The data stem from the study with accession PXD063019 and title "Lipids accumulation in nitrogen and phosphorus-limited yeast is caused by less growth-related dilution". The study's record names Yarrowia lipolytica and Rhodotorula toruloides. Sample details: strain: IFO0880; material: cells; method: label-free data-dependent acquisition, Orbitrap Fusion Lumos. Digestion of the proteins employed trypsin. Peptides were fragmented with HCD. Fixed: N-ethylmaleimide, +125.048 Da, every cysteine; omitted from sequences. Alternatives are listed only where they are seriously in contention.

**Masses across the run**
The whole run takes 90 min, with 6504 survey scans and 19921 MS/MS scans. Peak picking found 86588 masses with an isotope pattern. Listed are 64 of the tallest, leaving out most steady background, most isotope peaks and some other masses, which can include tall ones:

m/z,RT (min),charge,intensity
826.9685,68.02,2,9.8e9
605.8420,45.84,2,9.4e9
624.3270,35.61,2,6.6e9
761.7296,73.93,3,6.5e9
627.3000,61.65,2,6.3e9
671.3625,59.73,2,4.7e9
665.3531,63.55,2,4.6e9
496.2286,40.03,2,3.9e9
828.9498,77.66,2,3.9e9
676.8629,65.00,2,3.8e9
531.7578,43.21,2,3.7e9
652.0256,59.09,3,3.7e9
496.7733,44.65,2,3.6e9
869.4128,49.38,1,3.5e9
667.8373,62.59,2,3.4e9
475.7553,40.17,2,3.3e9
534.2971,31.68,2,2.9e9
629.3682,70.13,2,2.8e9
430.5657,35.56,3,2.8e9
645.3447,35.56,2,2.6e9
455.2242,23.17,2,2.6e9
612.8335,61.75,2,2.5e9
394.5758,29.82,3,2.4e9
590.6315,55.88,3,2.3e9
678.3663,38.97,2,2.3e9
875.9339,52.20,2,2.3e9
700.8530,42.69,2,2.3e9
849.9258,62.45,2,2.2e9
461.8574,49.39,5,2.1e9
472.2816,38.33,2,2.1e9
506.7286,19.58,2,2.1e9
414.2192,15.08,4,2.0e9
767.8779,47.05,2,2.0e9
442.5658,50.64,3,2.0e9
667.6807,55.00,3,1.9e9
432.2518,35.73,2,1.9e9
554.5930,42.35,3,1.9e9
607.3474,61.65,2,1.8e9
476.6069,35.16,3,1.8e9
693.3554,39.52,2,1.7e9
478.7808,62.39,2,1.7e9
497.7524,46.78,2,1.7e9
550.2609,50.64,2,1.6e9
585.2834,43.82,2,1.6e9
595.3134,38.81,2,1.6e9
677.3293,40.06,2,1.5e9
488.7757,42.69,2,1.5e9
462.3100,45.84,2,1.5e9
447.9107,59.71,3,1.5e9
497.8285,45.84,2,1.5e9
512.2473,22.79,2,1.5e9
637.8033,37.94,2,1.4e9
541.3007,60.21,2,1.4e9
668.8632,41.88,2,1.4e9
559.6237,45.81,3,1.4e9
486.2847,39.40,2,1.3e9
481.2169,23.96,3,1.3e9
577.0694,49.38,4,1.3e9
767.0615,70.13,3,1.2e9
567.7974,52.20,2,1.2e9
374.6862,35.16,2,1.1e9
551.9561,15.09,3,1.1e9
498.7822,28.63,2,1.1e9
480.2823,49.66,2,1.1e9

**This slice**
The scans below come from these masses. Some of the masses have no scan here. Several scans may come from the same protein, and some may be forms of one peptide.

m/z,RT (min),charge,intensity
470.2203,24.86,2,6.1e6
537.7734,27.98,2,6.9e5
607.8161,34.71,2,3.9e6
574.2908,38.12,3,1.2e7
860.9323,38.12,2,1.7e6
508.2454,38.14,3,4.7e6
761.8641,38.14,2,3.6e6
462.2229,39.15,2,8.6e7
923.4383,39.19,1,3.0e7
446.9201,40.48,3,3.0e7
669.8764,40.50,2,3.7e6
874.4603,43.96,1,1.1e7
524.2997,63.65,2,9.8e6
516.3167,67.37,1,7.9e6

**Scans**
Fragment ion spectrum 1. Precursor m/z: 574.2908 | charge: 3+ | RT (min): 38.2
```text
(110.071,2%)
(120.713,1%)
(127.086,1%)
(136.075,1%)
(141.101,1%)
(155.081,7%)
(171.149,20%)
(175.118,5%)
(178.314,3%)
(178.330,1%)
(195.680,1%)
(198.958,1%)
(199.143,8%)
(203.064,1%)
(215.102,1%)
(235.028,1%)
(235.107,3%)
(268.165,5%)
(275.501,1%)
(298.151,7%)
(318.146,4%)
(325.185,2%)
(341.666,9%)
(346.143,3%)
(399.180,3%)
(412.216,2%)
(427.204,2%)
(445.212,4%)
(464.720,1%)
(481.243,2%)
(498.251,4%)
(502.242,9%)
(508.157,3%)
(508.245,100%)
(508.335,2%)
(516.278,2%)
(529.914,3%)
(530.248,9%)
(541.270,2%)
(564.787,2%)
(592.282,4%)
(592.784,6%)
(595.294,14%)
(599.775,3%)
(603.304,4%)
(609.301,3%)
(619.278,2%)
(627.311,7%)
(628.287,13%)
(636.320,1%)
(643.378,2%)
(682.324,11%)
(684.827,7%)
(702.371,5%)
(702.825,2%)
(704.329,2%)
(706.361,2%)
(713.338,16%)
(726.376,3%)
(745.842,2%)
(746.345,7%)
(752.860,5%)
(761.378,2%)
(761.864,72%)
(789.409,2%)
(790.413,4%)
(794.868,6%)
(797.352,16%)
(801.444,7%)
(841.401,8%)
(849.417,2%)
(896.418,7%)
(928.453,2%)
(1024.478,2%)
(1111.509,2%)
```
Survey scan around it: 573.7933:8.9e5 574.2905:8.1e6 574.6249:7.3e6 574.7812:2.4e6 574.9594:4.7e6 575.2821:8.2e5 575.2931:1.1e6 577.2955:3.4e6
Leading candidate: VVPGLGSSQVDSPAHDR
Probability: 99%
Source protein: BY PROTMAP: gi|472587559|gb|EMS25055.1| Pab1 binding protein [Rhodosporidium toruloides NP11] gi|647398607|emb|CDR42659.1| RHTO0S07e02674g1_1 [Rhodosporidium toruloides] (FGENESH: predicted gene_7.56, A0A0K3CH13)
Fragment matches: y1 +R at 175.118 | y3 +HD at 427.204 | y5 +PA at 595.294 | y5++ at 298.151 | y6 +S at 682.324 | y6++ at 341.666 | y7 +D at 797.352 | y7++ at 399.180 | y8 +V at 896.418 | y9 +Q at 1024.478 | y10 +S at 1111.509 | y11++ +S at 599.775 | y12++ +G at 628.287 | y13++ +L at 684.827 | y14++ +G at 713.338 | y15++ +P at 761.864 | y15+++ at 508.245 | y16+++ +V at 541.270 | b2 +VV at 199.143 | y12-H2O++ at 619.278 | y14-H2O++ at 704.329 | y15-H2O++ at 752.860 | a2 at 171.149 | internal PG-CO at 127.086 | internal PG at 155.081 | internal DS at 203.064 | internal VD at 215.102 | internal PGL at 268.165 | internal PGLG at 325.185 | internal PGLGS at 412.216 | imm H at 110.071

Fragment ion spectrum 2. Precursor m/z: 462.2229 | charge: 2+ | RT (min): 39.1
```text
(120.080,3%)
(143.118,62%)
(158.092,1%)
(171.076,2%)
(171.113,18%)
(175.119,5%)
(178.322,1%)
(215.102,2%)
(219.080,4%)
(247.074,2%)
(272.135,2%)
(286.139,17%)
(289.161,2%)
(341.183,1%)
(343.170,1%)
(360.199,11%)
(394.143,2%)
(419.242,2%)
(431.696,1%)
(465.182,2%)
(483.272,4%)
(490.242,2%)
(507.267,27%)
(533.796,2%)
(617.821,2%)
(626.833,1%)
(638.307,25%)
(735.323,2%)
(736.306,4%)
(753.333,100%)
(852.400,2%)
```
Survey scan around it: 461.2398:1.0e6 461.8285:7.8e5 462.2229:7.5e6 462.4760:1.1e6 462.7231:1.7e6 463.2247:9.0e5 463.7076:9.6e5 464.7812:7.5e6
Leading candidate: AVDMFANR
Probability: 99%
Source protein: Uncharacterized protein (FGENESH: predicted gene_10.91, A0A0K3CKD2)
Fragment matches: y1 +R at 175.119 | y2 +N at 289.161 | y3 +A at 360.199 | y4 +F at 507.267 | y5 +M at 638.307 | y6 +D at 753.333 | y7 +V at 852.400 | b2 +AV at 171.113 | b3 +D at 286.139 | y1-NH3 at 158.092 | y2-NH3 at 272.135 | y3-NH3 at 343.170 | y4-NH3 at 490.242 | y6-H2O at 735.323 | y6-NH3 at 736.306 | a2 at 143.118 | internal VD at 215.102 | internal DM-CO at 219.080 | internal DM at 247.074 | internal DMF at 394.143 | internal DMFA at 465.182 | imm F at 120.080

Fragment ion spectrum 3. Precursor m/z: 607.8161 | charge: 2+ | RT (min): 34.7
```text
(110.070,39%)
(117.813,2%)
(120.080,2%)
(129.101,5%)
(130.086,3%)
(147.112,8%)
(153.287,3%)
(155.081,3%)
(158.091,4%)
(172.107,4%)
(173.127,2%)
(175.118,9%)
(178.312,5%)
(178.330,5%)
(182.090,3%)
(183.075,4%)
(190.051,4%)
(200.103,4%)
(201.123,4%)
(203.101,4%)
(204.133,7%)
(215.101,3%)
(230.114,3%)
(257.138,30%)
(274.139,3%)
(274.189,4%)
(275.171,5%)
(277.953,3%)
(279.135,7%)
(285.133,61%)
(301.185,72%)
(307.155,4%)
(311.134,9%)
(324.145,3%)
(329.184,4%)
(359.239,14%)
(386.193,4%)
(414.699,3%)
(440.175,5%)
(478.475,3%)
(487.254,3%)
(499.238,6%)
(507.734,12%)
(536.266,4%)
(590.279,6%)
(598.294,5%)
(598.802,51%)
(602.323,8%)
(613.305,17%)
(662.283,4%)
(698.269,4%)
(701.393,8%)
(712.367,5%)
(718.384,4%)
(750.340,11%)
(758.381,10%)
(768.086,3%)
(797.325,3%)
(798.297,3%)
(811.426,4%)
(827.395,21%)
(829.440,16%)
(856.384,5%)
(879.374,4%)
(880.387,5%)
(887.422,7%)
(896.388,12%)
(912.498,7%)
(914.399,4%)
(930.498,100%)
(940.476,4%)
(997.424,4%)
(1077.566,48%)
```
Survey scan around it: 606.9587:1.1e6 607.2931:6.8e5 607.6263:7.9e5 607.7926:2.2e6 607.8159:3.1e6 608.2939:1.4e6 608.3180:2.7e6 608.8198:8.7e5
Leading candidate: HFTQVQDAIR
Probability: 99%
Source protein: Uncharacterized protein (FGENESH: predicted gene_10.91, A0A0K3CKD2)
Fragment matches: y1 +R at 175.118 | y3 +AI at 359.239 | y5 +QD at 602.323 | y6 +V at 701.393 | y7 +Q at 829.440 | y8 +T at 930.498 | y9 +F at 1077.566 | b2 +HF at 285.133 | b5 +TQV at 613.305 | b5++ at 307.155 | b7 +QD at 856.384 | y1-NH3 at 158.091 | y7-H2O at 811.426 | y8-H2O at 912.498 | a2 at 257.138 | precursor-H2O++ at 598.802 | internal TQ at 230.114 | imm H at 110.070 | imm F at 120.080

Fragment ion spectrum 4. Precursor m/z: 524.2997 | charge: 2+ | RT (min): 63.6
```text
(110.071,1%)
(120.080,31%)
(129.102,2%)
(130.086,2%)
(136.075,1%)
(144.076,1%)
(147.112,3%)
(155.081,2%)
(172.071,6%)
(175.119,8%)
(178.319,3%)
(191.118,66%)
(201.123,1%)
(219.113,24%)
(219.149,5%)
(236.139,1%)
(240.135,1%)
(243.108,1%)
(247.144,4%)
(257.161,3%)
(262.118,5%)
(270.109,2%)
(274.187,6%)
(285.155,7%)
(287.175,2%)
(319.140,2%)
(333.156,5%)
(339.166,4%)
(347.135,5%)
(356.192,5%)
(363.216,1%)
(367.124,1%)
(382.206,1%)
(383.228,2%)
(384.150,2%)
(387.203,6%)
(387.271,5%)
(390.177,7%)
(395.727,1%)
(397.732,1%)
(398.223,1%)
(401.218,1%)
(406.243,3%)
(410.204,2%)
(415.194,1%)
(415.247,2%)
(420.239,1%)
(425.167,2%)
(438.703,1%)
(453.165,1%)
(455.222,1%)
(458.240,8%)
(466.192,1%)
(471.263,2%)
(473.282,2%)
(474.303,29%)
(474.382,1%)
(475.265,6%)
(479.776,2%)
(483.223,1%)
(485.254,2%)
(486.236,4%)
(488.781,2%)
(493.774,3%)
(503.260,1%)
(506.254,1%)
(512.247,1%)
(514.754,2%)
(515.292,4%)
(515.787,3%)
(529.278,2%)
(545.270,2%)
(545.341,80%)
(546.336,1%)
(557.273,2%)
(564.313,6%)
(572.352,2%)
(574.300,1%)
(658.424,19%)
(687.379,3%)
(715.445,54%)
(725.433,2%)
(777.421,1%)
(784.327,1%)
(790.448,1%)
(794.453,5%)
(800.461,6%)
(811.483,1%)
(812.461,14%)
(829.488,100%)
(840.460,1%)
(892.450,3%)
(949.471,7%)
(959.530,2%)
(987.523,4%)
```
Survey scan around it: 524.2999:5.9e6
Leading candidate: AFNGLASIVR
Probability: 99%
Source protein: BY PROTMAP: gi|647396241|emb|CDR38265.1| RHTO0S03e07118g1_1 [Rhodosporidium toruloides] (FGENESH: predicted gene_1.574, A0A0K3C7A7)
Fragment matches: y1 +R at 175.119 | y2 +V at 274.187 | y3 +I at 387.271 | y4 +S at 474.303 | y5 +A at 545.341 | y6 +L at 658.424 | y7 +G at 715.445 | y8 +N at 829.488 | y8++ at 415.247 | y9++ +F at 488.781 | b2 +AF at 219.113 | b3 +N at 333.156 | b4 +G at 390.177 | b5 +L at 503.260 | b6 +A at 574.300 | y2-NH3 at 257.161 | y8-H2O at 811.483 | y8-NH3 at 812.461 | y8-H2O++ at 406.243 | y9-NH3 at 959.530 | y9-H2O++ at 479.776 | b5-H2O at 485.254 | b5-NH3 at 486.236 | b6-NH3 at 557.273 | a2 at 191.118 | a5 at 475.265 | precursor-H2O++ at 515.292 | precursor-NH3++ at 515.787 | internal NG-CO at 144.076 | internal NG at 172.071 | internal SI at 201.123 | internal FN at 262.118 | internal NGL at 285.155 | internal FNG at 319.140 | internal NGLA at 356.192 | imm F at 120.080

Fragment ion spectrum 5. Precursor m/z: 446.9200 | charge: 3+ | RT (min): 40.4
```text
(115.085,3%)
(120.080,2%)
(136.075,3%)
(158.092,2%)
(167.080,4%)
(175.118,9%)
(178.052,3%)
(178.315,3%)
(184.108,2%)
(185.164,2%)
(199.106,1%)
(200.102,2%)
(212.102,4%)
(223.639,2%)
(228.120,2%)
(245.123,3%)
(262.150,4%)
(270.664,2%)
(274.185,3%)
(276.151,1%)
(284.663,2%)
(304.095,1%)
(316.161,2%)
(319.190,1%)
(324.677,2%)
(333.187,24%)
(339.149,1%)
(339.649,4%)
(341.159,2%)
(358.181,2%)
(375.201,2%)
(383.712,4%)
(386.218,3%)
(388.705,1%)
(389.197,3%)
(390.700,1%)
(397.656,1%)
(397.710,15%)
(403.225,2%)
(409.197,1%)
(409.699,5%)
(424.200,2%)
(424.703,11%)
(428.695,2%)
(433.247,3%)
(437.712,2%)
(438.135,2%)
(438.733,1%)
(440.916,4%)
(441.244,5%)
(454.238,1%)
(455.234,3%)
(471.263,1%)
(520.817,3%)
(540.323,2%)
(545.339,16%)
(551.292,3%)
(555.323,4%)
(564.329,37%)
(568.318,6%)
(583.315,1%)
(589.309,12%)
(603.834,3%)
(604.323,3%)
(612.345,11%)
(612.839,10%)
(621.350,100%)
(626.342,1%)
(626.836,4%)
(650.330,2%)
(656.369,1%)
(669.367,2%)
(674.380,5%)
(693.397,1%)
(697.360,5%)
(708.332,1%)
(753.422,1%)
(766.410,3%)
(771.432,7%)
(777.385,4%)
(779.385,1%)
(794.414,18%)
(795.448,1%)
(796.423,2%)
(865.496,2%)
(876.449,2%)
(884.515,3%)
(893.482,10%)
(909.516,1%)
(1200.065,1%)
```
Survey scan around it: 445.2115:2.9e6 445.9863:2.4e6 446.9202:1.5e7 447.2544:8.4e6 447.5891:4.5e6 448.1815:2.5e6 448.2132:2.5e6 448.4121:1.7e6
Leading candidate: PNSRLPEVIASR
Probability: 99%
Source protein: Uncharacterized protein (FGENESH: predicted gene_10.91, A0A0K3CKD2)
Fragment matches: y1 +R at 175.118 | y2 +S at 262.150 | y3 +A at 333.187 | y4++ +I at 223.639 | y5 +V at 545.339 | y6 +E at 674.380 | y7 +P at 771.432 | y7++ at 386.218 | y8 +L at 884.515 | y9++ +R at 520.817 | y10++ +S at 564.329 | y11++ +N at 621.350 | b2 +PN at 212.102 | b4 +SR at 455.234 | b4++ at 228.120 | b5 +L at 568.318 | b5++ at 284.663 | b7 +PE at 794.414 | b7++ at 397.710 | b8 +V at 893.482 | y1-NH3 at 158.092 | y2-NH3 at 245.123 | y3-NH3 at 316.161 | y6-H2O at 656.369 | y7-H2O at 753.422 | y10-H2O++ at 555.323 | y11-H2O++ at 612.345 | y11-NH3++ at 612.839 | b5-NH3 at 551.292 | b5-NH3++ at 276.151 | b6-NH3++ at 324.677 | b7-NH3 at 777.385 | b7-H2O++ at 388.705 | b7-NH3++ at 389.197 | b8-NH3 at 876.449 | b8-NH3++ at 438.733 | a2 at 184.108 | a5 at 540.323 | precursor-H2O+++ at 440.916 | precursor-NH3+++ at 441.244 | internal NSR at 358.181 | internal NSRL at 471.263

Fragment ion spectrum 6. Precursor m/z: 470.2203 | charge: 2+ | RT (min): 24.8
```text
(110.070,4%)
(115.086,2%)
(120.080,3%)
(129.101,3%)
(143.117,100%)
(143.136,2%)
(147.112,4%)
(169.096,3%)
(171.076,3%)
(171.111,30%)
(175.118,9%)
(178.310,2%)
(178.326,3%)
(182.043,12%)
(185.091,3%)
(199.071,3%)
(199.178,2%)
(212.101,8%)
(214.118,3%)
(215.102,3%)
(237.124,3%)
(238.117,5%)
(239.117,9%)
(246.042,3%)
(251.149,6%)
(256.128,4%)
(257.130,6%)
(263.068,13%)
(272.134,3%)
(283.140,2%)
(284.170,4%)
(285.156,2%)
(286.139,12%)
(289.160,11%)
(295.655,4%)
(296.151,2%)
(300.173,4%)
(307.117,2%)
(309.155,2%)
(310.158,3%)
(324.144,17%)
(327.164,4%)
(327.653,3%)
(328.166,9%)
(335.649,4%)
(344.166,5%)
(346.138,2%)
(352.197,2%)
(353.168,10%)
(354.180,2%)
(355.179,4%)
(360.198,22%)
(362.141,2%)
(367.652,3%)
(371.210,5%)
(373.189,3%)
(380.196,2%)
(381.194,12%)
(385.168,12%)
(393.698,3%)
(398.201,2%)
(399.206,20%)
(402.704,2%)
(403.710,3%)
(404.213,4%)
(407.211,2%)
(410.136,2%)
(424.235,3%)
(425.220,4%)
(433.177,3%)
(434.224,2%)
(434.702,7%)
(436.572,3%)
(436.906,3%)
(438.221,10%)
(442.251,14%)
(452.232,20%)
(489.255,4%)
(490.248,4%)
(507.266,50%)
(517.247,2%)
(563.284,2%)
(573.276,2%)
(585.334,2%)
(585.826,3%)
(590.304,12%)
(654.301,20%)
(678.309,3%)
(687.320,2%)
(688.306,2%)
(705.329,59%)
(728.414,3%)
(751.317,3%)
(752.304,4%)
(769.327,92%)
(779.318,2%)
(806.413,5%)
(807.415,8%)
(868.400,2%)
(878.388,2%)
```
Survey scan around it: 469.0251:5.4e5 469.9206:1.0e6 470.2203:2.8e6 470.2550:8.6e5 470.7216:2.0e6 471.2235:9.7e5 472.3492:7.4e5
Against scan 2, this peptide measures about 15.99 Da heavier. The peaks in common include that scan's b2, b3, y1, y2, y3 and y4. Moved by the same mass: that scan's y5 to 654.301, y6 to 769.327, y7 to 868.400.
Leading candidate: AVDM(+15.99)FANR
Probability: 99%
Source protein: Uncharacterized protein (FGENESH: predicted gene_10.91, A0A0K3CKD2)
Fragment matches: y1 +R at 175.118 | y2 +N at 289.160 | y3 +A at 360.198 | y4 +F at 507.266 | y5 +M(+15.99) at 654.301 | y5++ at 327.653 | y6 +D at 769.327 | y6++ at 385.168 | y7 +V at 868.400 | y7++ at 434.702 | b2 +AV at 171.111 | b3 +D at 286.139 | b4 +M(+15.99) at 433.177 | y2-NH3 at 272.134 | y4-H2O at 489.255 | y5-CH4SO at 590.304 | y5-CH4SO++ at 295.655 | y6-CH4SO at 705.329 | y6-H2O at 751.317 | y6-NH3 at 752.304 | y6-CH4SO++ at 353.168 | y7-CH4SO++ at 402.704 | a2 at 143.117 | precursor-CH4SO++ at 438.221 | internal VD at 215.102 | internal DM(+15.99) at 263.068 | internal DM(+15.99)F at 410.136 | imm F at 120.080

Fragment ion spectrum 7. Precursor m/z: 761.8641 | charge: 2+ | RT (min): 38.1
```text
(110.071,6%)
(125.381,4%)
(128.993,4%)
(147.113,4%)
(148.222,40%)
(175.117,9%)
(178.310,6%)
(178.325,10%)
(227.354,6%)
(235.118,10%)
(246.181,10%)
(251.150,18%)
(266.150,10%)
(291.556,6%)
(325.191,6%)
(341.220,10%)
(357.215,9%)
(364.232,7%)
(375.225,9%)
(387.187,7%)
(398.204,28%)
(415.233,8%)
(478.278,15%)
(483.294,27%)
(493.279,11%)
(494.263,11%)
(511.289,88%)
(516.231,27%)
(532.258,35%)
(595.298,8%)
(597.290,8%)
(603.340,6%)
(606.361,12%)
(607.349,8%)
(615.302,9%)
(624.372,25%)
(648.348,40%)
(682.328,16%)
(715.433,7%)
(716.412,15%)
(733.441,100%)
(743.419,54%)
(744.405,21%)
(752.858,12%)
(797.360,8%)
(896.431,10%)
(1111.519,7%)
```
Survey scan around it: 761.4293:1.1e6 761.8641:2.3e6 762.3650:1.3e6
Relative to scan 1, this peptide measures about 198.14 Da lighter. The two peak together, so the shorter may have broken off the longer in the ion source. Shared peaks include that scan's y1, y5, y6, y7, y8 and y10.
Leading candidate: PGLGSSQVDSPAHDR
Probability: 90%
Source protein: BY PROTMAP: gi|472587559|gb|EMS25055.1| Pab1 binding protein [Rhodosporidium toruloides NP11] gi|647398607|emb|CDR42659.1| RHTO0S07e02674g1_1 [Rhodosporidium toruloides] (FGENESH: predicted gene_7.56, A0A0K3CH13)
Fragment matches: y1 +R at 175.117 | y5 at 595.298 | y6 +S at 682.328 | y7 +D at 797.360 | y8 +V at 896.431 | y10 +SQ at 1111.519 | b4 at 325.191 | precursor-H2O++ at 752.858 | imm H at 110.071

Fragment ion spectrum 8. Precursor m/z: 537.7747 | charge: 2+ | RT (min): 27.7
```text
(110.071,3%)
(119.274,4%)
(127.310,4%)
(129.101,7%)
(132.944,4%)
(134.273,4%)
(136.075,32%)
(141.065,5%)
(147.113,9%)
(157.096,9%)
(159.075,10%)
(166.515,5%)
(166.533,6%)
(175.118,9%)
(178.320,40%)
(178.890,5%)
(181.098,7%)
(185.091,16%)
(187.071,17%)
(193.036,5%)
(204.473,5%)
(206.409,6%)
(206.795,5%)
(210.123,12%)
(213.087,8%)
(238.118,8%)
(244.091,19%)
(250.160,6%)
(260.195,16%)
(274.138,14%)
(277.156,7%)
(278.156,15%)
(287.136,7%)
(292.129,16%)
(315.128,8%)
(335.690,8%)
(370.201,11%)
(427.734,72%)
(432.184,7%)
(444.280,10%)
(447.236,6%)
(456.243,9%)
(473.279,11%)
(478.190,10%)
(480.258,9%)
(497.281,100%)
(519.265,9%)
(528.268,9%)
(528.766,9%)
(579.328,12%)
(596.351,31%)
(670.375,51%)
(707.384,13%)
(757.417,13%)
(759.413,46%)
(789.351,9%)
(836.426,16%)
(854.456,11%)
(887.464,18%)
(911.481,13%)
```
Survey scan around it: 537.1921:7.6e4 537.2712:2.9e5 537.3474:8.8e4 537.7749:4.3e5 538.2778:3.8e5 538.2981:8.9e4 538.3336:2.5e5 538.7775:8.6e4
Leading candidate: GEGAYVPPGAR isolated at M+1
Probability: 99%
Source protein: BY PROTMAP: gi|472587559|gb|EMS25055.1| Pab1 binding protein [Rhodosporidium toruloides NP11] gi|647398607|emb|CDR42659.1| RHTO0S07e02674g1_1 [Rhodosporidium toruloides] (FGENESH: predicted gene_7.56, A0A0K3CH13)
Fragment matches: y1 +R at 175.118 | y5 at 497.281 | y6 +V at 596.351 | y7 +Y at 759.413 | y9 +GA at 887.464 | b2 +GE at 187.071 | b3 +G at 244.091 | b4 +A at 315.128 | b5 +Y at 478.190 | y5-NH3 at 480.258 | y6-NH3 at 579.328 | a2 at 159.075 | a4 at 287.136 | precursor-H2O++ at 528.268 | internal GAY at 292.129 | imm Y at 136.075 | precursor-H2O++ 13C at 528.766

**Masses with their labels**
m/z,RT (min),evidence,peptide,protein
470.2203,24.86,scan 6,AVDM(+15.99)FANR,Uncharacterized protein (A0A0K3CKD2)
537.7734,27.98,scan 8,GEGAYVPPGAR isolated at M+1,BY PROTMAP: gi|472587559|gb|EMS25055.1| Pab1 binding protein [Rhodosporidium toruloides NP11] gi|647398607|emb|CDR42659.1| RHTO0S07e02674g1_1 [Rhodosporidium toruloides] (A0A0K3CH13)
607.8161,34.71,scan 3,HFTQVQDAIR,Uncharacterized protein (A0A0K3CKD2)
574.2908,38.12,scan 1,VVPGLGSSQVDSPAHDR,BY PROTMAP: gi|472587559|gb|EMS25055.1| Pab1 binding protein [Rhodosporidium toruloides NP11] gi|647398607|emb|CDR42659.1| RHTO0S07e02674g1_1 [Rhodosporidium toruloides] (A0A0K3CH13)
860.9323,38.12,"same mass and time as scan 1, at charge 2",VVPGLGSSQVDSPAHDR,BY PROTMAP: gi|472587559|gb|EMS25055.1| Pab1 binding protein [Rhodosporidium toruloides NP11] gi|647398607|emb|CDR42659.1| RHTO0S07e02674g1_1 [Rhodosporidium toruloides] (A0A0K3CH13)
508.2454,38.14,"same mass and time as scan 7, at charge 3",PGLGSSQVDSPAHDR,BY PROTMAP: gi|472587559|gb|EMS25055.1| Pab1 binding protein [Rhodosporidium toruloides NP11] gi|647398607|emb|CDR42659.1| RHTO0S07e02674g1_1 [Rhodosporidium toruloides] (A0A0K3CH13)
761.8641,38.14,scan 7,PGLGSSQVDSPAHDR,BY PROTMAP: gi|472587559|gb|EMS25055.1| Pab1 binding protein [Rhodosporidium toruloides NP11] gi|647398607|emb|CDR42659.1| RHTO0S07e02674g1_1 [Rhodosporidium toruloides] (A0A0K3CH13)
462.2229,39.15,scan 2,AVDMFANR,Uncharacterized protein (A0A0K3CKD2)
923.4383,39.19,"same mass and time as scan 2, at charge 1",AVDMFANR,Uncharacterized protein (A0A0K3CKD2)
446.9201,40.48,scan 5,PNSRLPEVIASR,Uncharacterized protein (A0A0K3CKD2)
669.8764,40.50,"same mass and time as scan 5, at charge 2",PNSRLPEVIASR,Uncharacterized protein (A0A0K3CKD2)
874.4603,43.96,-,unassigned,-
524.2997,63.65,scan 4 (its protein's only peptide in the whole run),AFNGLASIVR,BY PROTMAP: gi|647396241|emb|CDR38265.1| RHTO0S03e07118g1_1 [Rhodosporidium toruloides] (A0A0K3C7A7) (rests on one peptide)
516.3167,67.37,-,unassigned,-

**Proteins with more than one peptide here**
- Scans 1, 7 and 8: 3 peptides of BY PROTMAP: gi|472587559|gb|EMS25055.1| Pab1 binding protein [Rhodosporidium toruloides NP11] gi|647398607|emb|CDR42659.1| RHTO0S07e02674g1_1 [Rhodosporidium toruloides] (FGENESH: predicted gene_7.56, A0A0K3CH13). These scans cover residues 9-25 and 264-274 of its 957 residues.
- Scans 2, 3, 5 and 6: 3 peptides of Uncharacterized protein (FGENESH: predicted gene_10.91, A0A0K3CKD2). These scans cover residues 131-140, 150-161 and 171-178 of its 339 residues.